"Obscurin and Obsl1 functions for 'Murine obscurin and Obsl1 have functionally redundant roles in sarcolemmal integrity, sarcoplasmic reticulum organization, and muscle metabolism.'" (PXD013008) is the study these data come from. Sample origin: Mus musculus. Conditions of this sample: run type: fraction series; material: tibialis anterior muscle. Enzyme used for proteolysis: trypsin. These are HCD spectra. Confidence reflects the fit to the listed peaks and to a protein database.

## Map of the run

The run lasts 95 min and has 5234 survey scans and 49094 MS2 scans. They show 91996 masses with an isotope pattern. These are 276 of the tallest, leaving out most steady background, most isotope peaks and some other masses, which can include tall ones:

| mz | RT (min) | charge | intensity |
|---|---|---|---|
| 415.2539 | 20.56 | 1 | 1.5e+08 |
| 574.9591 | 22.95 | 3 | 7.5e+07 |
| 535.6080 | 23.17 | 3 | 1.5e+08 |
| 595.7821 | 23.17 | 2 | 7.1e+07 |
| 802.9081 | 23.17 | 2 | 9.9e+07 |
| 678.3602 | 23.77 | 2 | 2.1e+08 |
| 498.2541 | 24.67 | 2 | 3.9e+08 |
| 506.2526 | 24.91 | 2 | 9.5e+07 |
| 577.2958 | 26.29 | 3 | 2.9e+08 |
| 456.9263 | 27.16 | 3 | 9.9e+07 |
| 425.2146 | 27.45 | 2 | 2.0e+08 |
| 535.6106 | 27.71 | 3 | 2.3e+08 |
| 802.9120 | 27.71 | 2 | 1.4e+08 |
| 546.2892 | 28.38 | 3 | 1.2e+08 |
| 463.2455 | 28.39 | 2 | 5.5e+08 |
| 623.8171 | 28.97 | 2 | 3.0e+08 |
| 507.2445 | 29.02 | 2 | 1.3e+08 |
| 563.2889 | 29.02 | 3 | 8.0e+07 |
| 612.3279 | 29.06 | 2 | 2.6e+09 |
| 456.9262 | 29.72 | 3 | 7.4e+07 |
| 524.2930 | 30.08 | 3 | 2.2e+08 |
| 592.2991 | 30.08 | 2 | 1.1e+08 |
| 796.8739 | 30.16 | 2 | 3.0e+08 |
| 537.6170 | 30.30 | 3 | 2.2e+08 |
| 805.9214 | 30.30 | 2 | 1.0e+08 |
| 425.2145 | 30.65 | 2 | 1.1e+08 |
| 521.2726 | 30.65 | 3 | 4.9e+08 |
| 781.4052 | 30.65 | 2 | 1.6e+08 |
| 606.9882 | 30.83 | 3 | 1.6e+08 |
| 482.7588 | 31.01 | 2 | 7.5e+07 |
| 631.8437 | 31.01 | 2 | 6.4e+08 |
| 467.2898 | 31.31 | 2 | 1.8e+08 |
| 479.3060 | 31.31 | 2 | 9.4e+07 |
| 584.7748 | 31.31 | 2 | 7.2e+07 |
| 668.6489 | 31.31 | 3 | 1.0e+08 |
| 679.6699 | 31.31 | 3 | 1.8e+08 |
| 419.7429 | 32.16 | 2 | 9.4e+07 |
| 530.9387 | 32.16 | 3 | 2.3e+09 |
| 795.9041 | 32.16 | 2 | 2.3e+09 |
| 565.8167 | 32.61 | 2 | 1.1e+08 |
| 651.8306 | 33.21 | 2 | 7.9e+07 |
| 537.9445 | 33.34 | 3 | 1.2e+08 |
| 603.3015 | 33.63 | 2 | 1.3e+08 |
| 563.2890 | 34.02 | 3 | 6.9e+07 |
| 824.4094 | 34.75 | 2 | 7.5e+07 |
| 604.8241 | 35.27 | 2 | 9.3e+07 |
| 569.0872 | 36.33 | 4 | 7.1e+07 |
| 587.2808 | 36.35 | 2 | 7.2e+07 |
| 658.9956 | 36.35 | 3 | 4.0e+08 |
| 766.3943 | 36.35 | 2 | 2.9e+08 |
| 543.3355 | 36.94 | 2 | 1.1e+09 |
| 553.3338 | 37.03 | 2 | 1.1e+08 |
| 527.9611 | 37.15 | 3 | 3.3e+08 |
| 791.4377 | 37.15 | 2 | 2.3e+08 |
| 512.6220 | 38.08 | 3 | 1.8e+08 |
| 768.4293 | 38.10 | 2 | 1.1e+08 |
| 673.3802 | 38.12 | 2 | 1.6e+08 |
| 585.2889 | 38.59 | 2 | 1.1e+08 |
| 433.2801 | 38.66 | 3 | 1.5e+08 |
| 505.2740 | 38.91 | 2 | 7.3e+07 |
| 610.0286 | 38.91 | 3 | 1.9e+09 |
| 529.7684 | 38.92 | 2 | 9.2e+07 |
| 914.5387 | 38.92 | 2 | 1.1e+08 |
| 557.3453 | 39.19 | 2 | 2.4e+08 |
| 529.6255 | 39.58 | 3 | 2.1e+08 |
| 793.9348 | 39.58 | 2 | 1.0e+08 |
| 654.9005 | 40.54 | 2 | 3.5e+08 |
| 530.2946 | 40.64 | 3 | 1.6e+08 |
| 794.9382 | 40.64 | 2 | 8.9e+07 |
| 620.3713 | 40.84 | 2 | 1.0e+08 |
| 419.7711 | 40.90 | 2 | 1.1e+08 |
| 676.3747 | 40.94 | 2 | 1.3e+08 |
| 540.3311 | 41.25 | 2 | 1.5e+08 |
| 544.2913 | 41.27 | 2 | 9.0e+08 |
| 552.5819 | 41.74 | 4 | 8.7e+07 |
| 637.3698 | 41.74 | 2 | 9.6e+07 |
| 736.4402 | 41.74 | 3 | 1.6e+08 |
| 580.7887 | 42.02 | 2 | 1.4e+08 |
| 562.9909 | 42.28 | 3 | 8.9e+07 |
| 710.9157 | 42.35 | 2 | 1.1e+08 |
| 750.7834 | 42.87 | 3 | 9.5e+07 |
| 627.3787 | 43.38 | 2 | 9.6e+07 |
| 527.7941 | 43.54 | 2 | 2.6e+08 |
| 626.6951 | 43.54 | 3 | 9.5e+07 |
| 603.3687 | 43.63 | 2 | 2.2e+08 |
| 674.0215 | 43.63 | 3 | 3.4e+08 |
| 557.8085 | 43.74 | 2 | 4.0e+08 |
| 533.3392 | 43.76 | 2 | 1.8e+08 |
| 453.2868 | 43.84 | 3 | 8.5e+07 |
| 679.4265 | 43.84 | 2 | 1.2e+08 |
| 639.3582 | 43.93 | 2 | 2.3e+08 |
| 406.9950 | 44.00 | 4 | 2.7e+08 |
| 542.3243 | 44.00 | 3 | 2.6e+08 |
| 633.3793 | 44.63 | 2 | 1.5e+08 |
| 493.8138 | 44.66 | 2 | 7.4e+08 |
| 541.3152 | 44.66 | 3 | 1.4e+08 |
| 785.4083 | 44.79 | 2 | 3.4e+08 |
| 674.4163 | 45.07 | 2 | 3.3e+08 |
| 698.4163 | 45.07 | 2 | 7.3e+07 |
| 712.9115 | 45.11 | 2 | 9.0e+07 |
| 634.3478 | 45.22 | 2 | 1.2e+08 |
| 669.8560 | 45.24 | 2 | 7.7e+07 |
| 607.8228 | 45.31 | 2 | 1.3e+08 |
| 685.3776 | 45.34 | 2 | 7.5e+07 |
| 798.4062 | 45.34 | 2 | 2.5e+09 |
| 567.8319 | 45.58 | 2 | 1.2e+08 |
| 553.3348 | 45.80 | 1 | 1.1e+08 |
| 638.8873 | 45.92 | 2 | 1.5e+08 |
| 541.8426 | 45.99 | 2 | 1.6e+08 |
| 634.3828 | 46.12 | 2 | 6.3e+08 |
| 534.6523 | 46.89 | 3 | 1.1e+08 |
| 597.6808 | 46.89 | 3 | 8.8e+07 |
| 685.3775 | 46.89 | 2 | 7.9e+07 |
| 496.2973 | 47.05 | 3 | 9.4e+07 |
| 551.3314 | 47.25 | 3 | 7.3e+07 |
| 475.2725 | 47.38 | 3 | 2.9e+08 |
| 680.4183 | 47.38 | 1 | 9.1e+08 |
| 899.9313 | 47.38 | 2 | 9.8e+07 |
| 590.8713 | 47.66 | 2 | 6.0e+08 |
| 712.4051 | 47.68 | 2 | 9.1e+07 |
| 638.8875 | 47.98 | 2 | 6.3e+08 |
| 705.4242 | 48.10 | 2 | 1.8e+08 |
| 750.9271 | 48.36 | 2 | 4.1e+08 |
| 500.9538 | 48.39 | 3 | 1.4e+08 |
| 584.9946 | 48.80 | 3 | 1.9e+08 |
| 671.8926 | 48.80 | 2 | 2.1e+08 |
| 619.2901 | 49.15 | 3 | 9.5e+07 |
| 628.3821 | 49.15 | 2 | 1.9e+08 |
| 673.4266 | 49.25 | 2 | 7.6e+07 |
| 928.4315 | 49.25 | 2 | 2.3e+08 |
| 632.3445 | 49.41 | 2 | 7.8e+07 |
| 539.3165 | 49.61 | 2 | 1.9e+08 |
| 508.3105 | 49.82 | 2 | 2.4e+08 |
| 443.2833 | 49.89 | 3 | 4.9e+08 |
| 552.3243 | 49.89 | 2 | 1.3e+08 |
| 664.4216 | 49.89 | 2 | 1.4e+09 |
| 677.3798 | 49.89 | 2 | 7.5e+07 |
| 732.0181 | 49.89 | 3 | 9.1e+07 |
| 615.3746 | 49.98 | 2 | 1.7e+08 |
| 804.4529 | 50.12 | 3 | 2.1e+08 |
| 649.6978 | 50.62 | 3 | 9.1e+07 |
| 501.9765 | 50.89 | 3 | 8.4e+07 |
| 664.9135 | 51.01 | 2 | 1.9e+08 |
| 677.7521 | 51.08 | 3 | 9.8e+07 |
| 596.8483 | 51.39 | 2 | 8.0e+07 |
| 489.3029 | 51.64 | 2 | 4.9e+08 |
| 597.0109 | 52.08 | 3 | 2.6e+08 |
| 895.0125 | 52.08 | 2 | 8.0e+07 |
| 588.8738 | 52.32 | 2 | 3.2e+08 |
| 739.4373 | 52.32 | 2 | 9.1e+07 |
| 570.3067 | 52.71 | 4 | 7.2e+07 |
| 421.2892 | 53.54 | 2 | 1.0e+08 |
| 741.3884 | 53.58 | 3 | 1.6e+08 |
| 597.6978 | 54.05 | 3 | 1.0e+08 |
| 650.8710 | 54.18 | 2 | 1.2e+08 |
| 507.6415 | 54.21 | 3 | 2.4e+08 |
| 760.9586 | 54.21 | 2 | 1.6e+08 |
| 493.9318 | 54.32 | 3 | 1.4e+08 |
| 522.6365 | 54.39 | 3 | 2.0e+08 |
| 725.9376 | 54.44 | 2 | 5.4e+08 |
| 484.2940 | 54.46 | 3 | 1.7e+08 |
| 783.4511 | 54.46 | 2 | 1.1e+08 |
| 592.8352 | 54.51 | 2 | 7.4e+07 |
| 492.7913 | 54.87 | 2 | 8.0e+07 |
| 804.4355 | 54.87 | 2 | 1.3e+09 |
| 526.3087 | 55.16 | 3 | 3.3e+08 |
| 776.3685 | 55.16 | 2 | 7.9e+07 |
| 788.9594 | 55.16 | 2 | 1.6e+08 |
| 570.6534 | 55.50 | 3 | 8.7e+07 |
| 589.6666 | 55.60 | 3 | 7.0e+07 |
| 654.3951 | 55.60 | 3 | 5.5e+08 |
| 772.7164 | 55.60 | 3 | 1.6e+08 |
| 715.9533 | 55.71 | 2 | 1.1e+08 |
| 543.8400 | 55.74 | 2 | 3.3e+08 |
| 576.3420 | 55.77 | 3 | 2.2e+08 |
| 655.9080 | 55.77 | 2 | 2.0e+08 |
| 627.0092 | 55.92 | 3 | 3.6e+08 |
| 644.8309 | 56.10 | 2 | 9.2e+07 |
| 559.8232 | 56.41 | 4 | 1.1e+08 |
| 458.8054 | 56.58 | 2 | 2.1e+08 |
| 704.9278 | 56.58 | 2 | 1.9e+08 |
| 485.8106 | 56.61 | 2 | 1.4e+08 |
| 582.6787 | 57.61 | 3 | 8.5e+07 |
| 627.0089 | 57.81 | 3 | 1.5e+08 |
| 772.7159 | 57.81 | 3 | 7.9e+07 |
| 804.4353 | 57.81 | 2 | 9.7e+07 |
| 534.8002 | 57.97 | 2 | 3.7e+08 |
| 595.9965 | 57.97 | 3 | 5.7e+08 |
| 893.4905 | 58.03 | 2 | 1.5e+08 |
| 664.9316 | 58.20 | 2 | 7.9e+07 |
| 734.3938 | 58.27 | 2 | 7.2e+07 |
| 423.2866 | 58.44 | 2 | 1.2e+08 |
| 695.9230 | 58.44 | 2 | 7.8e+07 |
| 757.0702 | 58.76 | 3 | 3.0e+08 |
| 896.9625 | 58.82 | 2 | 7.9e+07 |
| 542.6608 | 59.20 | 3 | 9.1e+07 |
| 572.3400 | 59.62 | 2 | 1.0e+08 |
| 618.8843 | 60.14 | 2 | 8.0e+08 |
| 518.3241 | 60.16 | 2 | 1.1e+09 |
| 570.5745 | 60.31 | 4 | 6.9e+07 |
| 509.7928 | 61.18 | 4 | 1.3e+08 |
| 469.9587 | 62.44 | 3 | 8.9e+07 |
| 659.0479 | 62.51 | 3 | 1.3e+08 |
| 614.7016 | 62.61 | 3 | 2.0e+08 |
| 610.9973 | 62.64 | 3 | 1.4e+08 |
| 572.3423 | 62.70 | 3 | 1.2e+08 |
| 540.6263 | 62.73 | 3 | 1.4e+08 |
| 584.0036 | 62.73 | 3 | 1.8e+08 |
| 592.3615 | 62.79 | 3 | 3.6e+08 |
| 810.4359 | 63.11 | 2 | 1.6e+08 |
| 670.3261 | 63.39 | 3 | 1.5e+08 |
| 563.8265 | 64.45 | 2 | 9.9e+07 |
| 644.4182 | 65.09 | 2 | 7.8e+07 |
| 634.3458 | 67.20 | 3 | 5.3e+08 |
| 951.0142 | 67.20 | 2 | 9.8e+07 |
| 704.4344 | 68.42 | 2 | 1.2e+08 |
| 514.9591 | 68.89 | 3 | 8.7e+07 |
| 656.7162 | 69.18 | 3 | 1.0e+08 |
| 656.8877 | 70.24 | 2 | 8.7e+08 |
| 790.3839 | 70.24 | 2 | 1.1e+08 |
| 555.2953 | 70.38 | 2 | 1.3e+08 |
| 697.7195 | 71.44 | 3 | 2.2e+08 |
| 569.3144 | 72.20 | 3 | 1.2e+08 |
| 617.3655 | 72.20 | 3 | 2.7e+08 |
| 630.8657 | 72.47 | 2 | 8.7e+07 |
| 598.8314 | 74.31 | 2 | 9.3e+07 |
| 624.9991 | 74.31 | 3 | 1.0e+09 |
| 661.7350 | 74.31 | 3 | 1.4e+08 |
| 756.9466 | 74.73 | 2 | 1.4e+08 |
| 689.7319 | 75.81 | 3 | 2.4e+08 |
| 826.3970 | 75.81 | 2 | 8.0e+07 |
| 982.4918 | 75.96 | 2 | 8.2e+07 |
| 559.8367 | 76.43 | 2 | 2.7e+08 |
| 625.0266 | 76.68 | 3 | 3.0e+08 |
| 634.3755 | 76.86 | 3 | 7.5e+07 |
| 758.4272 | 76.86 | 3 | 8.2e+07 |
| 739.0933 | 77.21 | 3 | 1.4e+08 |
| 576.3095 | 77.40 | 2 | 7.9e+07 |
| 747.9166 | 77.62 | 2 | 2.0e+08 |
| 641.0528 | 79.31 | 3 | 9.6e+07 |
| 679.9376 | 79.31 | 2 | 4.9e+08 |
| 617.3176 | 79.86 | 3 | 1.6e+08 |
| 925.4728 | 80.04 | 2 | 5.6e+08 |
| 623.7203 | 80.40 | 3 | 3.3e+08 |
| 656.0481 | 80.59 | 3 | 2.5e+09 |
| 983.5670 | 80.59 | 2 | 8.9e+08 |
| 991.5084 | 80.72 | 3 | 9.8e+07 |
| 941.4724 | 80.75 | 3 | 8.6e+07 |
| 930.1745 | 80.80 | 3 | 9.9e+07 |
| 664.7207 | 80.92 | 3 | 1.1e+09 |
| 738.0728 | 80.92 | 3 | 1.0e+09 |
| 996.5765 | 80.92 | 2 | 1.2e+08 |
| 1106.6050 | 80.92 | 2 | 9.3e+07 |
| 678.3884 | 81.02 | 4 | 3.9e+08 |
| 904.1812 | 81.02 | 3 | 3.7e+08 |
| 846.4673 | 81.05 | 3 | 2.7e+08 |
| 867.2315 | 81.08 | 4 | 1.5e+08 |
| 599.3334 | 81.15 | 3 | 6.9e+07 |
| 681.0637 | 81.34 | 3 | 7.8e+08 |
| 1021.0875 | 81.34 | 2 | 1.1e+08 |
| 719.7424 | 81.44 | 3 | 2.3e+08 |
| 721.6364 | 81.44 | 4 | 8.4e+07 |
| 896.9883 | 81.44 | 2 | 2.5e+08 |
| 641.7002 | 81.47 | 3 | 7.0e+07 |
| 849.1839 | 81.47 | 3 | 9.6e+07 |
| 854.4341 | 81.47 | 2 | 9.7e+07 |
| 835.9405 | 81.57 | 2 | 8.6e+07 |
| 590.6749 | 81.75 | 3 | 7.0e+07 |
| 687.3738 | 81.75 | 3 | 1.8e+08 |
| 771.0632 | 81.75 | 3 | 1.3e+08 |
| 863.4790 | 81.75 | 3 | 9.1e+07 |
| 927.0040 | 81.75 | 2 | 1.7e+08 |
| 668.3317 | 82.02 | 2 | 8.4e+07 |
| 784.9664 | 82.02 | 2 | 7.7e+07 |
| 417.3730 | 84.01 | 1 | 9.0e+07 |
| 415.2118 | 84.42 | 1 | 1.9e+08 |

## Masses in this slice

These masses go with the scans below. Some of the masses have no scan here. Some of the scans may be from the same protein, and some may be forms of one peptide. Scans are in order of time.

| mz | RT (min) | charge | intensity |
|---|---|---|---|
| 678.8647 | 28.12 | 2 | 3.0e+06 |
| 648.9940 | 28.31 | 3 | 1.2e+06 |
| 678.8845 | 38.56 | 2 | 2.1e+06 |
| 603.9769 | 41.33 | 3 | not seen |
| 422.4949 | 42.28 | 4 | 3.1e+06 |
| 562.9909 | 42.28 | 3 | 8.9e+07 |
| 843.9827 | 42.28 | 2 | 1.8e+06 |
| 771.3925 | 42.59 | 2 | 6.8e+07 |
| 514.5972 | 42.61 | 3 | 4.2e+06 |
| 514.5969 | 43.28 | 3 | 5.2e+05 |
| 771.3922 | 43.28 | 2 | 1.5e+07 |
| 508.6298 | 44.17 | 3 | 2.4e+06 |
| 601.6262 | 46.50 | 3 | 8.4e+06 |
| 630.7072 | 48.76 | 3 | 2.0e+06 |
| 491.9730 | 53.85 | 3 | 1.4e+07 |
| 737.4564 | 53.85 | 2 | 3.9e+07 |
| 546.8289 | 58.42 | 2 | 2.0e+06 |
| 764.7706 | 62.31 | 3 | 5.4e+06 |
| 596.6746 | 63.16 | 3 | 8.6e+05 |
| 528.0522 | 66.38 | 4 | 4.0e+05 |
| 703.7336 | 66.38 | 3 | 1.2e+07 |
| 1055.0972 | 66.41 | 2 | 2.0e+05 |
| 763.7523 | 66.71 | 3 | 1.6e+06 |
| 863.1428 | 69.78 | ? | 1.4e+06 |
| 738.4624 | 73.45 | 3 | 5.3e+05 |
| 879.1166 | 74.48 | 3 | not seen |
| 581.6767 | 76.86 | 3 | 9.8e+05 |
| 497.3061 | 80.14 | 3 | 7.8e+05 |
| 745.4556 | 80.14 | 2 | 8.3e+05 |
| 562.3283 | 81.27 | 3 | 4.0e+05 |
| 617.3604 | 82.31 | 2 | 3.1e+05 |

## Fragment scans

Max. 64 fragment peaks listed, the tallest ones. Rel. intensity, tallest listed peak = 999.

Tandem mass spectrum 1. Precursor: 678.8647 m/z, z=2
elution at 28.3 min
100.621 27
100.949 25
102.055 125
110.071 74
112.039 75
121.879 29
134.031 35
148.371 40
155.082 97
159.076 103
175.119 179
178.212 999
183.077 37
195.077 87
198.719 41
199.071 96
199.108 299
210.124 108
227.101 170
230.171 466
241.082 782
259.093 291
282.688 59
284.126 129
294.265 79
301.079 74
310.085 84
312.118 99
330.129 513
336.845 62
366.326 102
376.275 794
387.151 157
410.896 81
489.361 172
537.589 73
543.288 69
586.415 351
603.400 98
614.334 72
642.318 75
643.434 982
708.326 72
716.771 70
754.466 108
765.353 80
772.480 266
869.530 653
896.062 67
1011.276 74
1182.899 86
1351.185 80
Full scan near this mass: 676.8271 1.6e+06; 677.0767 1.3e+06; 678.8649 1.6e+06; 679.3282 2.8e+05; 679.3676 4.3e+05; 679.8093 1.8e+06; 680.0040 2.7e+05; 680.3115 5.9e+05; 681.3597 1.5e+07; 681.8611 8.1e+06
Interpreted peaks:
ion	m/z
a1	102.06
int GP	155.08
int GT	159.08
int TP	199.11
int PE	227.10
whole tag	230.17
b2-H2O	241.08
b2	259.09
int PEG	284.13
b3-H2O	312.12
b3	330.13
y1	376.28
b4	387.15
y2	489.36
y3	586.42
y4	643.43
y5-H2O	754.47
y5	772.48
y6	869.53
Proposed peptide: [Acetyl]-SEAGTPEGPIK[TMT6plex] - confident
Source protein: Musculoskeletal embryonic nuclear protein 1 (Mustn1, Q99JI1)

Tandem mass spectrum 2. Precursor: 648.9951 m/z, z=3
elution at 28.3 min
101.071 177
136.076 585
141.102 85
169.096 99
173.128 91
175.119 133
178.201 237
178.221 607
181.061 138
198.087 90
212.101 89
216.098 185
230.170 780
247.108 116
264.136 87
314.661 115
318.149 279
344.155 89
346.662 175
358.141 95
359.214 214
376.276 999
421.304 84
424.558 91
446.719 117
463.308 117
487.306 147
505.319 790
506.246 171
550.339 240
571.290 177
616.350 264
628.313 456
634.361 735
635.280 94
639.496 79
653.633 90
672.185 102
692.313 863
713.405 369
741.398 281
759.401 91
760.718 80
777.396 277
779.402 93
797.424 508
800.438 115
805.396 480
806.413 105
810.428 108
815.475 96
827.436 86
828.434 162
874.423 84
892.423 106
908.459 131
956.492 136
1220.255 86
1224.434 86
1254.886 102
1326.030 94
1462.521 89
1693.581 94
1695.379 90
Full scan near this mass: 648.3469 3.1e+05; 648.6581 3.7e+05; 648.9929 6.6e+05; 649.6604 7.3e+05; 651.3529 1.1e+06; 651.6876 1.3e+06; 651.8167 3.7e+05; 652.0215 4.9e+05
Interpreted peaks:
ion	m/z
Q immonium	101.07
Y immonium	136.08
int SQ-H2O	198.09
int SQ	216.10
whole tag	230.17
int SQQ	344.16
b1	359.21
y1	376.28
y2-H2O	487.31
y2	505.32
b2	506.25
b3-CH4SO	571.29
y3-H2O	616.35
b4-CH4SO	628.31
y3	634.36
b4	692.31
b5-CH4SO	741.40
a5	777.40
y4	797.42
b5	805.40
b6-CH4SO	828.43
b6-H2O	874.42
b6	892.42
y5-NH3	908.46
b7-CH4SO	956.49
Proposed peptide: [TMT6plex]-EM[Oxidation]EGLSQQYEEK[TMT6plex] - confident
Source protein: Myosin-11 (Myh11, O08638)

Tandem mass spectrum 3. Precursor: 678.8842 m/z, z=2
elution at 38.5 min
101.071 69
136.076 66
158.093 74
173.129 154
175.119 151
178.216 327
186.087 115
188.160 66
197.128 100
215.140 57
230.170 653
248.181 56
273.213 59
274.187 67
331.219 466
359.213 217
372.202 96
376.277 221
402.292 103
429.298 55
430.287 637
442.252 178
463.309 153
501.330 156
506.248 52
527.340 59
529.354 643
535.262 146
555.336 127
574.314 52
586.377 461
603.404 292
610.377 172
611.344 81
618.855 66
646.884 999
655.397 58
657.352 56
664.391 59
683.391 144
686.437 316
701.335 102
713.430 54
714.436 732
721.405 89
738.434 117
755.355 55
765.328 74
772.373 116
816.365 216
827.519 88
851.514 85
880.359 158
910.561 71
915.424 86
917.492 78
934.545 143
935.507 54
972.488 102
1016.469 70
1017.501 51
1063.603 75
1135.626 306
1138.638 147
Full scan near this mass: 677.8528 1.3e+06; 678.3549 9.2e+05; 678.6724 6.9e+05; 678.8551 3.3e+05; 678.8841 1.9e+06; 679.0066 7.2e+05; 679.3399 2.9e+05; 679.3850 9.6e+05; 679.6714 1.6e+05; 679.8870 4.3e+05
Interpreted peaks:
ion	m/z
Q immonium	101.07
whole tag	230.17
a1	331.22
b1	359.21
y1	376.28
b2-CH4SO	442.25
y2	463.31
b2	506.25
b3-CH4SO	555.34
y3	610.38
p-CH4SO++	646.88
b4-CH4SO	683.39
y4-NH3	721.41
y4	738.43
y5	851.51
b6-CH4SO	917.49
Proposed peptide: [TMT6plex]-EM[Oxidation]IQFSK[TMT6plex] - fairly confident
Source protein: Histone-lysine N-methyltransferase Smyd1 (Smyd1, P97443)

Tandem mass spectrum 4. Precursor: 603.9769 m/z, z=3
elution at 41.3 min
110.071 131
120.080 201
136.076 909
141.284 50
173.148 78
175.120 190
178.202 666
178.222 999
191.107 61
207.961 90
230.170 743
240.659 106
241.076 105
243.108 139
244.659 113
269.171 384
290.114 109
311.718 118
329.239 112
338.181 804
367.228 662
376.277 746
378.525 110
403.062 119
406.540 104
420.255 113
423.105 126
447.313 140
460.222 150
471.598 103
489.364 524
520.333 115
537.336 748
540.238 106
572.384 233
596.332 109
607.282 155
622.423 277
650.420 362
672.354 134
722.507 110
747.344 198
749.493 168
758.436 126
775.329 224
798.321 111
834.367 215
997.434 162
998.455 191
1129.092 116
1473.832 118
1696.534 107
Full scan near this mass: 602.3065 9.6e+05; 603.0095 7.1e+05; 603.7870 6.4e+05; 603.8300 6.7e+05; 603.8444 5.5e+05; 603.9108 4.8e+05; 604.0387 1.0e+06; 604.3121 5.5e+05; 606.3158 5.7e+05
Interpreted peaks:
ion	m/z
H immonium	110.07
Y immonium	136.08
y1	175.12
whole tag	230.17
b2++	240.66
b3++	269.17
y2	338.18
b1	367.23
b3	537.34
y5	607.28
a4	622.42
b4	650.42
y7-CH4SO	747.34
b5	749.49
y9-CH4SO	997.43
Proposed peptide: [TMT6plex]-HIGLVYSGM[Oxidation]GPDYR - confident
Source protein: Proteasome subunit alpha type-2 (Psma2, P49722)

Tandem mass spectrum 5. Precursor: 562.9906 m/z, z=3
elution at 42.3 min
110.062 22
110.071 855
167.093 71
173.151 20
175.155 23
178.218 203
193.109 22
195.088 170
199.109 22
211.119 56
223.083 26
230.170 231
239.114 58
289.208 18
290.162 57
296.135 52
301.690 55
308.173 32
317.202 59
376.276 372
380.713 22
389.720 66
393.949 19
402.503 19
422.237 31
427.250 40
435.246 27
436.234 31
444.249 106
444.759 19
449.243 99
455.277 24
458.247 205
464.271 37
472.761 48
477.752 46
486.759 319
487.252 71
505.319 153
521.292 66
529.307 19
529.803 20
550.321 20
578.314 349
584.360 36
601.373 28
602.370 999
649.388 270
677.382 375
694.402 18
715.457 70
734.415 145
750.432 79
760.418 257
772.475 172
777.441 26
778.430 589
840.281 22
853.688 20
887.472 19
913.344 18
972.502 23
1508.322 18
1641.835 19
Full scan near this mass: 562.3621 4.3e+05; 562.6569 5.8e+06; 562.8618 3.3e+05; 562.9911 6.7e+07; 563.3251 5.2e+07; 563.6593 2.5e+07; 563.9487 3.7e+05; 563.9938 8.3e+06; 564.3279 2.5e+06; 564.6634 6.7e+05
Interpreted peaks:
ion	m/z
H immonium	110.07
int HG-CO	167.09
int HG	195.09
int TH-CO	211.12
whole tag	230.17
int TH	239.11
a1	289.21
int THG	296.14
y3++	301.69
int HGL	308.17
b1	317.20
y1	376.28
b7-H2O++	449.24
b7++	458.25
b2	464.27
b8-H2O++	477.75
b8++	486.76
y2	505.32
b3	521.29
a4	550.32
b4	578.31
y3-H2O	584.36
y3	602.37
a5	649.39
b5	677.38
y4	715.46
a6	750.43
b6-H2O	760.42
y5	772.48
b6	778.43
b8	972.50
Proposed peptide: [TMT6plex]-SFGGVTHGLPEK[TMT6plex] - confident
Source protein: Very long-chain specific acyl-CoA dehydrogenase, mitochondrial (Acadvl, P50544)

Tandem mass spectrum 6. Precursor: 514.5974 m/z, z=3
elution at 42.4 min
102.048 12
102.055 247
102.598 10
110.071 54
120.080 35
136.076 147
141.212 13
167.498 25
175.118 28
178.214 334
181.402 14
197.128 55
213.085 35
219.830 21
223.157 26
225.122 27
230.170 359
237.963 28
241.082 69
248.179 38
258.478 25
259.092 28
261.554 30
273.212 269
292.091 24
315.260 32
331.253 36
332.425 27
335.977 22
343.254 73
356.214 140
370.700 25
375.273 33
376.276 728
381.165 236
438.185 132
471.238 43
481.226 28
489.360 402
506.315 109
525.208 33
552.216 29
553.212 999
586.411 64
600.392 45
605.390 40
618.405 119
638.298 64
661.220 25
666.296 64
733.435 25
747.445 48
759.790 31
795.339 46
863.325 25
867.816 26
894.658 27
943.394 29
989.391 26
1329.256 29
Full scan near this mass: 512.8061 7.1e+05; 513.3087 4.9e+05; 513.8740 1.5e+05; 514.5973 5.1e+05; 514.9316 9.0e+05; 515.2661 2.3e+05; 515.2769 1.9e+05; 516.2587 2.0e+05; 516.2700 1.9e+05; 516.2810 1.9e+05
Interpreted peaks:
ion	m/z
E immonium	102.06
whole tag	230.17
int EE-H2O	241.08
int EE	259.09
y1	376.28
b1	381.17
b2	438.19
y2	489.36
b3	553.21
y3-H2O	600.39
y3	618.41
a4	638.30
b4	666.30
y4	747.45
b5	795.34
Proposed peptide: [TMT6plex]-C[Trioxidation]GDLEEELK[TMT6plex] - fairly confident
Source protein: Tropomyosin beta chain (Tpm2, P58774) (or a close relative)

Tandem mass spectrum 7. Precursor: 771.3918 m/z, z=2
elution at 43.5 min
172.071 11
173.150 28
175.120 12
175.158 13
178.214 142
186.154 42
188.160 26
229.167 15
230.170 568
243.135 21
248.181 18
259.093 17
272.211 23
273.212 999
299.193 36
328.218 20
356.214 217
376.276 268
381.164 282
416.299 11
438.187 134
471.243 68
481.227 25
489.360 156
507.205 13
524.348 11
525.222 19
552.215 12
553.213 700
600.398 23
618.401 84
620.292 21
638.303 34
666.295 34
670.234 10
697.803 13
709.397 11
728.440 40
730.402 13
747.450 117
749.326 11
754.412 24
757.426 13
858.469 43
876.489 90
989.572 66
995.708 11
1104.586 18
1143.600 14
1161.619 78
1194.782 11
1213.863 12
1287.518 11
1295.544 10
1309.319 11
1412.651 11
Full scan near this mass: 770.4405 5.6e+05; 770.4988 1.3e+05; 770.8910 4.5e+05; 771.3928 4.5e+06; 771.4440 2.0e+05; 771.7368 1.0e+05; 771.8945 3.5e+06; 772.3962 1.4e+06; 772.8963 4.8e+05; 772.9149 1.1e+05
Same neutral mass as scan 6, at another charge. Recurring here: that scan's b1, b2, b3, b4, y1, y2, y3 and y4.
Interpreted peaks:
ion	m/z
whole tag	230.17
int LE	243.14
int EE	259.09
y1	376.28
b1	381.16
b2	438.19
y2	489.36
a3	525.22
b3	553.21
y3	618.40
a4	638.30
b4	666.30
y4	747.45
y5-H2O	858.47
y5	876.49
y6	989.57
y8-H2O	1143.60
y8	1161.62
Proposed peptide: [TMT6plex]-C[Trioxidation]GDLEEELK[TMT6plex] - fairly confident
Source protein: Tropomyosin beta chain (Tpm2, P58774) (or a close relative)

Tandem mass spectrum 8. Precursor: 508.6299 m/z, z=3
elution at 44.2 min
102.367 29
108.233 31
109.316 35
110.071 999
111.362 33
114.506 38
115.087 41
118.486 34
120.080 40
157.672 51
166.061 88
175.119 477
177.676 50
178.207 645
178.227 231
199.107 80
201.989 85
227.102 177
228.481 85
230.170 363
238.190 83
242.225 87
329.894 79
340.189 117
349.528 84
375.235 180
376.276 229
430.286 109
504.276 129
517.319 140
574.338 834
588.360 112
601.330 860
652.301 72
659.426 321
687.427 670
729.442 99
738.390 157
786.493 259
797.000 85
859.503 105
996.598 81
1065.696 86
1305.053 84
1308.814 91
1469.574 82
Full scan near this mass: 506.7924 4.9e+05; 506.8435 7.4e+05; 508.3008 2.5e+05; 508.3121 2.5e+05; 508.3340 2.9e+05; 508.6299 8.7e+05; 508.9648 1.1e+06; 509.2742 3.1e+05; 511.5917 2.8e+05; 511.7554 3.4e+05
Interpreted peaks:
ion	m/z
H immonium	110.07
y1	175.12
int PE-CO	199.11
int PE	227.10
whole tag	230.17
int PEL	340.19
y3	375.24
b2	430.29
y4	504.28
b3	517.32
b4	574.34
y5	601.33
a5	659.43
b5	687.43
y6	738.39
b6	786.49
Proposed peptide: [TMT6plex]-SLSGIVHPELSR - confident
Source protein: Very long-chain specific acyl-CoA dehydrogenase, mitochondrial (Acadvl, P50544)

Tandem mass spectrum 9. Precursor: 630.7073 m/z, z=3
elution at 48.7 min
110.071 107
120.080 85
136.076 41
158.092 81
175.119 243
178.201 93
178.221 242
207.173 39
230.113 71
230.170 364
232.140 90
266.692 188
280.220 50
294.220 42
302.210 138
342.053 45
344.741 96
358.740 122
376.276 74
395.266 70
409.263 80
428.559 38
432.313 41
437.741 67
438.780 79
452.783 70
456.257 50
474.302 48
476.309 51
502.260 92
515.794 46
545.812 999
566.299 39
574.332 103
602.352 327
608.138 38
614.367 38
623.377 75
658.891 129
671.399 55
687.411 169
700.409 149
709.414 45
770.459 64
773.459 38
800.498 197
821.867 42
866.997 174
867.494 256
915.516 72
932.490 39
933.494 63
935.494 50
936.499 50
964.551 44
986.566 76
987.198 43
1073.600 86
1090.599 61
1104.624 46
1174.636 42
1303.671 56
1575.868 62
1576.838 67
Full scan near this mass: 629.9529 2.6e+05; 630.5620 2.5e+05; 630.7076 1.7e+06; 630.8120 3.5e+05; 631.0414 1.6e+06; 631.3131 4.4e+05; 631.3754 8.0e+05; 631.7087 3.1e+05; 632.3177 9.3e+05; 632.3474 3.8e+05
Interpreted peaks:
ion	m/z
y1-NH3	158.09
y1	175.12
int TQ	230.11
whole tag	230.17
y2	232.14
b1++	294.22
b2++	358.74
b3++	409.26
b4++	452.78
y4-NH3	456.26
b6++	545.81
y5	574.33
b7++	602.35
b8++	658.89
y6	687.41
b9-H2O++	700.41
b9++	709.41
b10++	773.46
y7	800.50
y8	915.52
y9	986.57
y10	1073.60
b6	1090.60
y11	1174.64
y12	1303.67
Proposed peptide: [TMT6plex]-K[TMT6plex]ETSADILTQIGR - confident
Source protein: Voltage-gated monoatomic cation channel TMEM109 (Tmem109, Q3UBX0)

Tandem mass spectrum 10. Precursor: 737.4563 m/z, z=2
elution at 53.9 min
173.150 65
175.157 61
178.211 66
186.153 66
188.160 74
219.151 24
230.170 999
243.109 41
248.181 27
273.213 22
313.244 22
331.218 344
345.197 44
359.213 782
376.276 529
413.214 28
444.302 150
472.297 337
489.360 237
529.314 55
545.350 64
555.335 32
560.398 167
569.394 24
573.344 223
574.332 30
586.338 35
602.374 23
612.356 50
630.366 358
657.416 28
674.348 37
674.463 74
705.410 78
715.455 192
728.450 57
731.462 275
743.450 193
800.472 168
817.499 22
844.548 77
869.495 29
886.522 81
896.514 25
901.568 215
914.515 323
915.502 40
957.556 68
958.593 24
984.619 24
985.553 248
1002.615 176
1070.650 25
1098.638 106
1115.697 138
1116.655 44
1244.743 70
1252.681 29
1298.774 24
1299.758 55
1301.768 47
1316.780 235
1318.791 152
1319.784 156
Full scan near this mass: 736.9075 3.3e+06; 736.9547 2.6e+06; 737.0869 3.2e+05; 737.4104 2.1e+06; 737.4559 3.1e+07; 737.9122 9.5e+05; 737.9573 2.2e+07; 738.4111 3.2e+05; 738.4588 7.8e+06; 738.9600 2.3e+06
Interpreted peaks:
ion	m/z
whole tag	230.17
int GNA	243.11
a1	331.22
b1	359.21
y1	376.28
a2	444.30
b2	472.30
y2	489.36
a3	545.35
b3-H2O	555.34
y3	560.40
b3	573.34
a4	602.37
b4-H2O	612.36
b4	630.37
y4-NH3	657.42
a5	715.46
p-H2O++	728.45
y5	731.46
b5	743.45
b6	800.47
y6	844.55
a7	886.52
y7	901.57
b7	914.52
a8	957.56
b8	985.55
y8	1002.62
b9	1098.64
y9	1115.70
Proposed peptide: [TMT6plex]-ELTGLGNALK[TMT6plex] - confident
Source protein: Very long-chain specific acyl-CoA dehydrogenase, mitochondrial (Acadvl, P50544)

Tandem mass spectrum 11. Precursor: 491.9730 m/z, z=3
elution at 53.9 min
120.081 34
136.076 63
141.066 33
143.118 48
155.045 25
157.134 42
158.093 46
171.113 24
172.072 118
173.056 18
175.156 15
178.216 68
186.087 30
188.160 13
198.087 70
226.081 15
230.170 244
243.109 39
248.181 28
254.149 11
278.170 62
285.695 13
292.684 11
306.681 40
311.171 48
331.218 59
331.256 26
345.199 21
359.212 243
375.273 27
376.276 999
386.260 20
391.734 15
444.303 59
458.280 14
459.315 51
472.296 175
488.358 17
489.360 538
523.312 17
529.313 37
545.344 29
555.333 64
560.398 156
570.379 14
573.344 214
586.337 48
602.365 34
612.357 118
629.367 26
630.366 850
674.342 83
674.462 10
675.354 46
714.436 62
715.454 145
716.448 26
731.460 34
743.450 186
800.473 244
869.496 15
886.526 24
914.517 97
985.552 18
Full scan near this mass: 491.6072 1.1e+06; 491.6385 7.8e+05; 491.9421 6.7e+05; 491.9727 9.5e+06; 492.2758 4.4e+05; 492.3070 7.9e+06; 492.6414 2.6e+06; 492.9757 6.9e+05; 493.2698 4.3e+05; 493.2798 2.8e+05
Same neutral mass as scan 10, in a different charge state and at about the same time. The peaks in common include that scan's b5, b6, b7, b8, y1, y2, y3 and y5.
Interpreted peaks:
ion	m/z
int GL-CO	143.12
int NA-CO	158.09
int GL	171.11
int GN	172.07
int NA	186.09
whole tag	230.17
int GNA	243.11
a1	331.22
b1	359.21
y1	376.28
a2	444.30
b2	472.30
y2	489.36
a3	545.34
b3-H2O	555.33
y3	560.40
b3	573.34
b4-H2O	612.36
b4	630.37
y5-NH3	714.44
a5	715.45
y5	731.46
b5	743.45
b6	800.47
b7	914.52
b8	985.55
Proposed peptide: [TMT6plex]-ELTGLGNALK[TMT6plex] - confident
Source protein: Very long-chain specific acyl-CoA dehydrogenase, mitochondrial (Acadvl, P50544)

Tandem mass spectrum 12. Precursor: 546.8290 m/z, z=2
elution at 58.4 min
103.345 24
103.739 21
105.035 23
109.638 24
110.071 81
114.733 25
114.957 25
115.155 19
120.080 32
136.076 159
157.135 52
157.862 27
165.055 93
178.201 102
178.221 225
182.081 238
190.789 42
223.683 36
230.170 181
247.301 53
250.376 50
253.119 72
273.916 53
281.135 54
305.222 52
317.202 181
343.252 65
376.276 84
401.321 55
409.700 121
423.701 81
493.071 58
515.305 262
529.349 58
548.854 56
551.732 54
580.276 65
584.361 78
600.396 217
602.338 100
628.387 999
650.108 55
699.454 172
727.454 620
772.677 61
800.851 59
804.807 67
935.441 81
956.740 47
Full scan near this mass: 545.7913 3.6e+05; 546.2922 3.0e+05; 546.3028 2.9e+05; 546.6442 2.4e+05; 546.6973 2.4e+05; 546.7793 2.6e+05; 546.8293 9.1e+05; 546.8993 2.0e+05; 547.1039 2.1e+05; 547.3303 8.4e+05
Interpreted peaks:
ion	m/z
Y immonium	136.08
y1	182.08
whole tag	230.17
y2	253.12
b1	317.20
b3	515.31
a4	600.40
b4	628.39
b5	727.45
Proposed peptide: [TMT6plex]-SPTLVIAY - confident
Source protein: Dual specificity protein phosphatase 3 (Dusp3, Q9D7X3)

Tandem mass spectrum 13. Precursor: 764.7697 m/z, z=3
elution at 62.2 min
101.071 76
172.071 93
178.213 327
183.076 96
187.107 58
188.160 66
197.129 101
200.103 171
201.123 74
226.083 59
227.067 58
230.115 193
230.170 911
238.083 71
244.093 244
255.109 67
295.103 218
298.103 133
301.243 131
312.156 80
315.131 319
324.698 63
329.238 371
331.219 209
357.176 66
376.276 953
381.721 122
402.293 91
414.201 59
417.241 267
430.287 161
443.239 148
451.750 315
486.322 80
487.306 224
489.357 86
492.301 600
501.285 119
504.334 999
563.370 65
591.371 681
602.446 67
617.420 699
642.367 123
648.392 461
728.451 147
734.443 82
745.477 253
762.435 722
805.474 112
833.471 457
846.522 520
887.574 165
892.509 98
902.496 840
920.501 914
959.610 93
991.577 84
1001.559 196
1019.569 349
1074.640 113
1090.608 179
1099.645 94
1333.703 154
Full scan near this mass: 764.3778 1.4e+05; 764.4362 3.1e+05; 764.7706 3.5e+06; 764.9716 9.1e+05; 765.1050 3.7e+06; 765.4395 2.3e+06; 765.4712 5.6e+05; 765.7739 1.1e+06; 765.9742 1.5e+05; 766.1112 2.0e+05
Interpreted peaks:
ion	m/z
Q immonium	101.07
int GN	172.07
int SV	187.11
int AQ	200.10
int TQ	230.12
whole tag	230.17
int QD	244.09
a1	301.24
int AQD	315.13
b1	329.24
int QDI	357.18
y1	376.28
int VAQD	414.20
y2-H2O	486.32
y2-NH3	487.31
b2	492.30
y2	504.33
a3	563.37
b3	591.37
y3	617.42
b4	648.39
y4-NH3	728.45
a5	734.44
y4	745.48
b5	762.44
a6	805.47
b6	833.47
y5	846.52
a7	892.51
b7-H2O	902.50
b7	920.50
y6	959.61
a8	991.58
b8-H2O	1001.56
b8	1019.57
y7	1074.64
b9	1090.61
b11	1333.70
Proposed peptide: [TMT6plex]-VYVGNASVAQDITQLQK[TMT6plex] - confident
Source protein: Dual specificity protein phosphatase 3 (Dusp3, Q9D7X3)

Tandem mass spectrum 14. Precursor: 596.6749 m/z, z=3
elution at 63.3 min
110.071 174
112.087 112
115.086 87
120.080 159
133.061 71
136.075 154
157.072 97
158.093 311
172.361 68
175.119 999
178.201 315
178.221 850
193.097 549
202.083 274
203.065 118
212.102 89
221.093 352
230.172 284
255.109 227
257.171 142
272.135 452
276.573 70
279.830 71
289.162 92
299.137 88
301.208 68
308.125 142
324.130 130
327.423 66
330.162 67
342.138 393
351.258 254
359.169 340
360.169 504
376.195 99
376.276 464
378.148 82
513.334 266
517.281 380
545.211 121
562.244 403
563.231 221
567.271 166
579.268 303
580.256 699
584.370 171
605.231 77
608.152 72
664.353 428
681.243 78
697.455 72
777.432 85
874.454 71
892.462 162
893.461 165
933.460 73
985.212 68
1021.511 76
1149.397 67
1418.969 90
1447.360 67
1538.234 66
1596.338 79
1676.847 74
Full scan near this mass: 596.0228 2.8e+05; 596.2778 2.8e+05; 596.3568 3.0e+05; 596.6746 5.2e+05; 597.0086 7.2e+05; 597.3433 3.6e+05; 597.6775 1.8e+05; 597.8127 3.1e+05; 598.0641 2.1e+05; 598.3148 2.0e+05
Interpreted peaks:
ion	m/z
H immonium	110.07
F immonium	120.08
whole tag	230.17
y2++	257.17
b1	301.21
y1	376.28
y2	513.33
b3	517.28
y3	584.37
b4	664.35
y4	697.46
b5	777.43
b6-H2O	874.45
b6	892.46
b6 isotope	893.46
Proposed peptide: [TMT6plex]-ATDFIDQALAHK[TMT6plex] - confident
Source protein: Dual specificity protein phosphatase 3 (Dusp3, Q9D7X3)

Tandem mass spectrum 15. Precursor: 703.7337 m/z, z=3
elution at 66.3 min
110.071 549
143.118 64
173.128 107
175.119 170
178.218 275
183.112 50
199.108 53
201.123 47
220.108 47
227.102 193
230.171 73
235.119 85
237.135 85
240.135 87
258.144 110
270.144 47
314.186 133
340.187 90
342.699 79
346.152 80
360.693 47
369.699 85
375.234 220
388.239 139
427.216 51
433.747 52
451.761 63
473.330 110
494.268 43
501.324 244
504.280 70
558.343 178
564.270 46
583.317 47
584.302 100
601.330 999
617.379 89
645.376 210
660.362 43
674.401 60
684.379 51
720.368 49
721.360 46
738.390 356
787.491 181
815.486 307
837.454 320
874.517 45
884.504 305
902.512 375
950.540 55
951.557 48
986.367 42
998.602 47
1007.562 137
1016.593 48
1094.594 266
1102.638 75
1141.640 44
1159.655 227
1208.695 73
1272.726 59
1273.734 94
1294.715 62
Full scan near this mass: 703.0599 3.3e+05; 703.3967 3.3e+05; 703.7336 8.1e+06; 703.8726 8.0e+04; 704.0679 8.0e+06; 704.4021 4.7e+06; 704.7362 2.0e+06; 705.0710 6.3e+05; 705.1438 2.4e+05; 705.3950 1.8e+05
Relative to scan 8, the neutral mass is about 585.31 Da heavier. The peaks in common include scan 8's y1, y3, y4, y5 and y6. Moved by the same mass: scan 8's b3 to 1102.64 (b10 here), b4 to 1159.66 (b11 here), b5 to 1272.73 (b12 here).
Interpreted peaks:
ion	m/z
H immonium	110.07
int LS-CO	173.13
y1	175.12
int LS-H2O	183.11
int PE-CO	199.11
int LS	201.12
int PE	227.10
whole tag	230.17
int HP	235.12
int VH	237.14
int IGS-H2O	240.14
int IGS	258.14
int PEL	340.19
y6-H2O++	360.69
y6++	369.70
y3	375.23
b2	388.24
int PELS	427.22
a3	473.33
b3	501.32
y4	504.28
b4	558.34
y5-H2O	583.32
y5-NH3	584.30
y5	601.33
a5	617.38
b5	645.38
b6-H2O	684.38
y6-H2O	720.37
y6-NH3	721.36
y6	738.39
a7	787.49
b7	815.49
y7	837.45
a8	874.52
b8-H2O	884.50
b8	902.51
y8	950.54
y9	1007.56
y10	1094.59
b10	1102.64
b11-H2O	1141.64
b11	1159.66
b12	1272.73
y12	1294.72
Proposed peptide: [TMT6plex]-TGIGSGLSLSGIVHPELSR - confident
Source protein: Very long-chain specific acyl-CoA dehydrogenase, mitochondrial (Acadvl, P50544)

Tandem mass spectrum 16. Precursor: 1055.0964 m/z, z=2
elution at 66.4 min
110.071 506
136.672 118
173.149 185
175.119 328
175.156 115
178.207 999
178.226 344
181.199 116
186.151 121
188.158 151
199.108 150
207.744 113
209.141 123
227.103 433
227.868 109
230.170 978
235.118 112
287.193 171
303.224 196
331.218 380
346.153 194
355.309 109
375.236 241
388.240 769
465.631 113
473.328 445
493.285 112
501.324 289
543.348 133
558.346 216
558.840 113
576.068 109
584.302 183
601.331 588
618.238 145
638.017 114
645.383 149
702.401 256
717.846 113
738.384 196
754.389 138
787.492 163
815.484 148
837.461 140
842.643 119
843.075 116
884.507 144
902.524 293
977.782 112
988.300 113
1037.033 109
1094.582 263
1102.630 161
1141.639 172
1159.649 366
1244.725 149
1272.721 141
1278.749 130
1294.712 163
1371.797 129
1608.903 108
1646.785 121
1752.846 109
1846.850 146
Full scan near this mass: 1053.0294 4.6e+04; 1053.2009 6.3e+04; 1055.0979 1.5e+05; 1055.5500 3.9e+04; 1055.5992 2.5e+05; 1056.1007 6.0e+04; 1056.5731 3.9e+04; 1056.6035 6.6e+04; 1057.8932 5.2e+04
Same neutral mass as scan 15, in a different charge state and at about the same time. Recurring here: that scan's b12, y1, y3, y5, y6, y7, y10 and y12.
Interpreted peaks:
ion	m/z
H immonium	110.07
y1	175.12
int PE-CO	199.11
int PE	227.10
whole tag	230.17
int HP	235.12
a1	303.22
b1	331.22
y3	375.24
b2	388.24
a3	473.33
b3	501.32
b4	558.35
y5-NH3	584.30
y5	601.33
b5	645.38
b6	702.40
y6	738.38
a7	787.49
b7	815.48
y7	837.46
b8-H2O	884.51
b8	902.52
y10	1094.58
b10	1102.63
b11-H2O	1141.64
b11	1159.65
b12	1272.72
y12	1294.71
b13	1371.80
Proposed peptide: [TMT6plex]-TGIGSGLSLSGIVHPELSR - confident
Source protein: Very long-chain specific acyl-CoA dehydrogenase, mitochondrial (Acadvl, P50544)

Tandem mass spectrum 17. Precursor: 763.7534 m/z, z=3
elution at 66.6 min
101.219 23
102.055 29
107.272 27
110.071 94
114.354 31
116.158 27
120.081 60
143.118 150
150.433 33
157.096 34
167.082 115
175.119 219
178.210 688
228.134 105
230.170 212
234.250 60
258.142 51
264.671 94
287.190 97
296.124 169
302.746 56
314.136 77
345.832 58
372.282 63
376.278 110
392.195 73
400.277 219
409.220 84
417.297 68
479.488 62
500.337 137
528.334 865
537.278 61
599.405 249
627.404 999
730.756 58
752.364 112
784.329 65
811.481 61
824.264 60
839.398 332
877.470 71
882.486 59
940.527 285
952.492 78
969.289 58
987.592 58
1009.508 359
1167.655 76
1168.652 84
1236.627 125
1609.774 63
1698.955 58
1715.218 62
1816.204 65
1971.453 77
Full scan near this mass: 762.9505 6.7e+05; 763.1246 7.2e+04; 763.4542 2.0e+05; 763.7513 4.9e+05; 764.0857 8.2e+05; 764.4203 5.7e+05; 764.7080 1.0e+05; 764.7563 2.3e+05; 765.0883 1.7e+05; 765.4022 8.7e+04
Interpreted peaks:
ion	m/z
E immonium	102.06
y1	175.12
int QV	228.13
whole tag	230.17
int GLS	258.14
b1	287.19
int PSE-H2O	296.12
int PSE	314.14
a2	372.28
y3-NH3	392.20
b2	400.28
y3	409.22
a3	500.34
b3	528.33
y4	537.28
a4	599.41
b4	627.40
y6	752.36
b6	811.48
y7	839.40
b7	940.53
y8	952.49
y9	1009.51
b10	1167.66
b10 isotope	1168.65
y12	1236.63
Proposed peptide: [TMT6plex]-GLQVPSELGGLGLSNTQYAR - confident
Source protein: Very long-chain specific acyl-CoA dehydrogenase, mitochondrial (Acadvl, P50544)

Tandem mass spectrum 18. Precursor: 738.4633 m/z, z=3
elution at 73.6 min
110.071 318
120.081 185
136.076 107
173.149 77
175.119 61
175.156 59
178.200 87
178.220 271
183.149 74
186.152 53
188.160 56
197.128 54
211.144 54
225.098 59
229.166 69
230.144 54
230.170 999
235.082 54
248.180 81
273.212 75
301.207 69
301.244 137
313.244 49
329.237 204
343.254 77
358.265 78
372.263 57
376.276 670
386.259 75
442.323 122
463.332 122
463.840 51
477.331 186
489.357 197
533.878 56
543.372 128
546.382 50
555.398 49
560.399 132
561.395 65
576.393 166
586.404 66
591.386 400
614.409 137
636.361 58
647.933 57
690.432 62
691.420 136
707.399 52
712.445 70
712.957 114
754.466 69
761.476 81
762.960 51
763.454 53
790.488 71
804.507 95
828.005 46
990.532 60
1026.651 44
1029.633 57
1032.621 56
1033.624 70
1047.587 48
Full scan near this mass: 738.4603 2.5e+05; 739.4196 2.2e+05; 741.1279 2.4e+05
Interpreted peaks:
ion	m/z
whole tag	230.17
a1	301.24
b1	329.24
a2	358.27
b3++	372.26
y1	376.28
b2	386.26
b5++	477.33
y2	489.36
b6++	533.88
y3-NH3	543.37
y3	560.40
b7++	591.39
b8++	647.93
b9++	712.45
b10-NH3++	754.47
b10++	762.96
y5	790.49
y7	1032.62
y7 isotope	1033.62
Proposed peptide: [TMT6plex]-VGK[TMT6plex]PLIDIETEALK[TMT6plex] - confident
Source protein: Lipoamide acyltransferase component of branched-chain alpha-keto acid dehydrogenase complex, mitochondrial (Dbt, P53395)

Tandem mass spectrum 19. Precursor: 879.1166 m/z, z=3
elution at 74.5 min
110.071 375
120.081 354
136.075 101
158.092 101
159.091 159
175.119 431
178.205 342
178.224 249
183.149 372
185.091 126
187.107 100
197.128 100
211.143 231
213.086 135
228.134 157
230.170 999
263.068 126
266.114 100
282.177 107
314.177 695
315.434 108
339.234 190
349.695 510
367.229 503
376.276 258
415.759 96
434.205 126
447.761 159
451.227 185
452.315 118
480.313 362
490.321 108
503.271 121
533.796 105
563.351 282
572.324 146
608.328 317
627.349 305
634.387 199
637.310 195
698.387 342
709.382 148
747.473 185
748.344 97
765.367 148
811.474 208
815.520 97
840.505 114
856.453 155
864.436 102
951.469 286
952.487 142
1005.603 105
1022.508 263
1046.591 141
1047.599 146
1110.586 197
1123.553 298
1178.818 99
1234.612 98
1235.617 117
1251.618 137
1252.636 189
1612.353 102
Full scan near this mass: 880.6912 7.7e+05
Interpreted peaks:
ion	m/z
H immonium	110.07
F immonium	120.08
y1-NH3	158.09
W immonium	159.09
y1	175.12
int PL-CO	183.15
int DP-CO	185.09
int SV	187.11
int PL	211.14
int DP	213.09
int VQ	228.13
whole tag	230.17
int M[Oxidation]D	263.07
b3++	314.18
a1	339.23
b4++	349.70
b1	367.23
y3-NH3	434.21
b6-H2O++	447.76
y3	451.23
a2	452.32
b2	480.31
b3-CH4SO	563.35
b3	627.35
b4-CH4SO	634.39
y4	637.31
b4	698.39
b5-CH4SO	747.47
y5-NH3	748.34
y5	765.37
b5	811.47
y6	864.44
y7	951.47
y8	1022.51
b8-CH4SO	1110.59
y9	1123.55
y10	1251.62
Proposed peptide: [TMT6plex]-HLM[Oxidation]ALTM[Oxidation]DPLQTASVQWFER - confident
Source protein: Adenylosuccinate lyase (Adsl, P54822)

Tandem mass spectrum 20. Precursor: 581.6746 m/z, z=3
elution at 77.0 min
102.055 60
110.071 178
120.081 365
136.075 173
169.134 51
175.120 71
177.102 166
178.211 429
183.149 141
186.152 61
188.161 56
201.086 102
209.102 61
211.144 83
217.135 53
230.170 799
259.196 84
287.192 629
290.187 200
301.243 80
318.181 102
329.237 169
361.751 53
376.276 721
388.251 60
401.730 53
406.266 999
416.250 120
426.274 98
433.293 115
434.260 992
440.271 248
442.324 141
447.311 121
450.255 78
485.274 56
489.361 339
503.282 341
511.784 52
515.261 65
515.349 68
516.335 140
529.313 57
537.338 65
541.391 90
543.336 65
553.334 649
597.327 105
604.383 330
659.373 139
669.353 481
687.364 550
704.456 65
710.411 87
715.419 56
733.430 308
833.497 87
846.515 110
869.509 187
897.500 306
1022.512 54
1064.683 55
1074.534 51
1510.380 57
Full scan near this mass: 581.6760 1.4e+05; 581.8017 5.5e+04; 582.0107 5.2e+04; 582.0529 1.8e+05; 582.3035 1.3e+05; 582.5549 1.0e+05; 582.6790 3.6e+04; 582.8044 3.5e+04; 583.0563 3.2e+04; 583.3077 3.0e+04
Interpreted peaks:
ion	m/z
E immonium	102.06
whole tag	230.17
y1	376.28
a1	388.25
b1	416.25
b2-H2O	485.27
y2	489.36
b2	503.28
y3	604.38
a4	659.37
b4-H2O	669.35
b4	687.36
y4-H2O	715.42
y4	733.43
y5	846.52
a6	869.51
b6	897.50
Proposed peptide: [TMT6plex]-WSPSPLIEDLK[TMT6plex] - confident
Source protein: Acyl-CoA dehydrogenase family member 10 (Acad10, Q8K370)

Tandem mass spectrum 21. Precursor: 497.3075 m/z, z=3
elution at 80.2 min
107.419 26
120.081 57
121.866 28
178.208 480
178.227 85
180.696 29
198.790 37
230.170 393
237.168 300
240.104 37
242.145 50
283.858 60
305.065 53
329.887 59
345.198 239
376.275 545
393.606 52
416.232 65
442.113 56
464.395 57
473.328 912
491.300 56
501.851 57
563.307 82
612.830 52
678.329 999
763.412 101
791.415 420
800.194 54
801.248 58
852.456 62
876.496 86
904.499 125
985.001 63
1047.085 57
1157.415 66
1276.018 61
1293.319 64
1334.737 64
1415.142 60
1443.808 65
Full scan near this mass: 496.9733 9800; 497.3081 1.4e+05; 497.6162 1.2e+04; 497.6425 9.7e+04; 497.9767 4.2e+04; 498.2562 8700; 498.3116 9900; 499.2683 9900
Interpreted peaks:
ion	m/z
F immonium	120.08
whole tag	230.17
y2++	237.17
b1	345.20
y1	376.28
b2	416.23
y2	473.33
p-H2O+++	491.30
b3	563.31
b4	678.33
b5	791.42
b6	904.50
Proposed peptide: [TMT6plex]-N[Deamidated]AFDLLLPK[TMT6plex] - confident
Source protein: Adenylosuccinate lyase (Adsl, P54822)

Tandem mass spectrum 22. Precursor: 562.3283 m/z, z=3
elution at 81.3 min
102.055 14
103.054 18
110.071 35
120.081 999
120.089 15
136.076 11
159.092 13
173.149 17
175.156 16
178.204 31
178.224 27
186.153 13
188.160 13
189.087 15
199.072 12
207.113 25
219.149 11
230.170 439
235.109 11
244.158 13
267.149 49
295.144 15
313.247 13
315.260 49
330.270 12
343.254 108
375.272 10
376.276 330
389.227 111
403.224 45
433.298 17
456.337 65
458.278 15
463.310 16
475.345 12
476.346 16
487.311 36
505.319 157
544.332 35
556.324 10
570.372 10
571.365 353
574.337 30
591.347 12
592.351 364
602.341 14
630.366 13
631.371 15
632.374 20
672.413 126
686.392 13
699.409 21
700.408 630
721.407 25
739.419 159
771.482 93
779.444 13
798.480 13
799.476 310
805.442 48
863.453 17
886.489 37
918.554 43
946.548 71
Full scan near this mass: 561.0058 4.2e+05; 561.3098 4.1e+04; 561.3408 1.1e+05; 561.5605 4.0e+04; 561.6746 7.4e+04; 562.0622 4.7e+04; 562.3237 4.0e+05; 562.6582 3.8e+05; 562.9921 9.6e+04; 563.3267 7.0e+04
Interpreted peaks:
ion	m/z
E immonium	102.06
F immonium	120.08
int FS-CO	207.11
whole tag	230.17
int FS	235.11
y2-H2O++	244.16
int FF-CO	267.15
int FF	295.14
a1	315.26
b1	343.25
y1	376.28
b2	456.34
y2-H2O	487.31
y2	505.32
p-H2O+++	556.32
b3	571.37
y3-H2O	574.34
y3	592.35
a4	672.41
b4	700.41
y4-H2O	721.41
y4	739.42
a5	771.48
b5	799.48
y5	886.49
a6	918.55
b6	946.55
Proposed peptide: [TMT6plex]-LLDEVFFSEK[TMT6plex] - fairly confident
Source protein: Proteasome subunit alpha type-4 (Psma4, Q9R1P0)

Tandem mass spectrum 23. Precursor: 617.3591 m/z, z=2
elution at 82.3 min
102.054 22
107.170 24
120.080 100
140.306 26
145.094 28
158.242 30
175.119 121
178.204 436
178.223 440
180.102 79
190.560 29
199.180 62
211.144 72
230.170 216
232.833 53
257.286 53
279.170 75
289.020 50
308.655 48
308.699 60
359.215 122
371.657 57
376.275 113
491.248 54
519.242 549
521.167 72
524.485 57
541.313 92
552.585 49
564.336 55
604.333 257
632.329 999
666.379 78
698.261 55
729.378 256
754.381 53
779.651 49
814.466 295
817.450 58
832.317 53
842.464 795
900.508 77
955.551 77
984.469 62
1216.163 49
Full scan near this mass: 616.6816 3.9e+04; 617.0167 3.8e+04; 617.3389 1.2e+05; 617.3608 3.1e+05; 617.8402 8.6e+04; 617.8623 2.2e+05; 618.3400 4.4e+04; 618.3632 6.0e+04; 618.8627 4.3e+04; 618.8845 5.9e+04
Interpreted peaks:
ion	m/z
E immonium	102.05
F immonium	120.08
int LP	211.14
whole tag	230.17
y2	279.17
b1	359.22
a2	491.25
b2	519.24
a3	604.33
b3	632.33
b4	729.38
a5	814.47
b5	842.46
b6	955.55
Proposed peptide: [TMT6plex]-EC[Carbamidomethyl]LPLIIF - confident
Source protein: Small ribosomal subunit protein eS4 (Rps4x, P62702)

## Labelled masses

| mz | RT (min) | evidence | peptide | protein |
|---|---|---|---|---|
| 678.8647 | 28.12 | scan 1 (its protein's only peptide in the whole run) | [Acetyl]-SEAGTPEGPIK[TMT6plex] | Mustn1 (rests on one peptide) |
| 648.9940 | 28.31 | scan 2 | [TMT6plex]-EM[Oxidation]EGLSQQYEEK[TMT6plex] | Myh11 |
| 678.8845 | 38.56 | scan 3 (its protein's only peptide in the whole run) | [TMT6plex]-EM[Oxidation]IQFSK[TMT6plex] | Smyd1 (rests on one peptide) |
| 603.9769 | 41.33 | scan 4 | [TMT6plex]-HIGLVYSGM[Oxidation]GPDYR | Psma2 |
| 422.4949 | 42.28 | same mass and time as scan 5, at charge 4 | [TMT6plex]-SFGGVTHGLPEK[TMT6plex] | Acadvl |
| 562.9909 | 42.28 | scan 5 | [TMT6plex]-SFGGVTHGLPEK[TMT6plex] | Acadvl |
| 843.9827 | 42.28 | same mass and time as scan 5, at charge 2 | [TMT6plex]-SFGGVTHGLPEK[TMT6plex] | Acadvl |
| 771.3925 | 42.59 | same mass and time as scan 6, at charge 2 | [TMT6plex]-C[Trioxidation]GDLEEELK[TMT6plex] | Tpm2 (or a close relative) |
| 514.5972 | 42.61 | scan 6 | [TMT6plex]-C[Trioxidation]GDLEEELK[TMT6plex] | Tpm2 (or a close relative) |
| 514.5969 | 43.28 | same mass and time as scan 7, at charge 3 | [TMT6plex]-C[Trioxidation]GDLEEELK[TMT6plex] | Tpm2 (or a close relative) |
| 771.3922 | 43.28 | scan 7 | [TMT6plex]-C[Trioxidation]GDLEEELK[TMT6plex] | Tpm2 (or a close relative) |
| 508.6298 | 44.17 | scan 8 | [TMT6plex]-SLSGIVHPELSR | Acadvl |
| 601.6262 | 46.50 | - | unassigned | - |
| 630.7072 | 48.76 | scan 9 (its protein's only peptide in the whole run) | [TMT6plex]-K[TMT6plex]ETSADILTQIGR | Tmem109 (rests on one peptide) |
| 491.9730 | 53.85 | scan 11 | [TMT6plex]-ELTGLGNALK[TMT6plex] | Acadvl |
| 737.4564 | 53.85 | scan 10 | [TMT6plex]-ELTGLGNALK[TMT6plex] | Acadvl |
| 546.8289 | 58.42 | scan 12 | [TMT6plex]-SPTLVIAY | Dusp3 |
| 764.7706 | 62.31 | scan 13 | [TMT6plex]-VYVGNASVAQDITQLQK[TMT6plex] | Dusp3 |
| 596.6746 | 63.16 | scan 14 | [TMT6plex]-ATDFIDQALAHK[TMT6plex] | Dusp3 |
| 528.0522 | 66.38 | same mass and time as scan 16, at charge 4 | [TMT6plex]-TGIGSGLSLSGIVHPELSR | Acadvl |
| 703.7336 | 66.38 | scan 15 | [TMT6plex]-TGIGSGLSLSGIVHPELSR | Acadvl |
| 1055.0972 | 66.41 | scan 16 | [TMT6plex]-TGIGSGLSLSGIVHPELSR | Acadvl |
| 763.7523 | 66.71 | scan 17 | [TMT6plex]-GLQVPSELGGLGLSNTQYAR | Acadvl |
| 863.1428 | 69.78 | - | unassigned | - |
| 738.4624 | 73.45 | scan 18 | [TMT6plex]-VGK[TMT6plex]PLIDIETEALK[TMT6plex] | Dbt |
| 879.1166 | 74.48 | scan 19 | [TMT6plex]-HLM[Oxidation]ALTM[Oxidation]DPLQTASVQWFER | Adsl |
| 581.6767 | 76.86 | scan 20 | [TMT6plex]-WSPSPLIEDLK[TMT6plex] | Acad10 |
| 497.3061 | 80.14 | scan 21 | [TMT6plex]-N[Deamidated]AFDLLLPK[TMT6plex] | Adsl |
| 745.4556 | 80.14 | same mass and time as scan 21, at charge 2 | [TMT6plex]-N[Deamidated]AFDLLLPK[TMT6plex] | Adsl |
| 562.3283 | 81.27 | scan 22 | [TMT6plex]-LLDEVFFSEK[TMT6plex] | Psma4 |
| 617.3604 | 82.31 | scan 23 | [TMT6plex]-EC[Carbamidomethyl]LPLIIF | Rps4x |

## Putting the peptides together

- Scans 5, 8, 10, 11, 15, 16 and 17: 5 peptides of Very long-chain specific acyl-CoA dehydrogenase, mitochondrial (Acadvl, P50544). These scans cover residues 144-163, 288-299, 484-493 and 514-532 of its 656 residues.
- Scans 12, 13 and 14: 3 peptides of Dual specificity protein phosphatase 3 (Dusp3, Q9D7X3). These scans cover residues 37-53, 105-116 and 131-138 of its 185 residues.
- Scans 19 and 21: 2 peptides of Adenylosuccinate lyase (Adsl, P54822). These scans cover residues 126-134 and 310-329 of its 484 residues.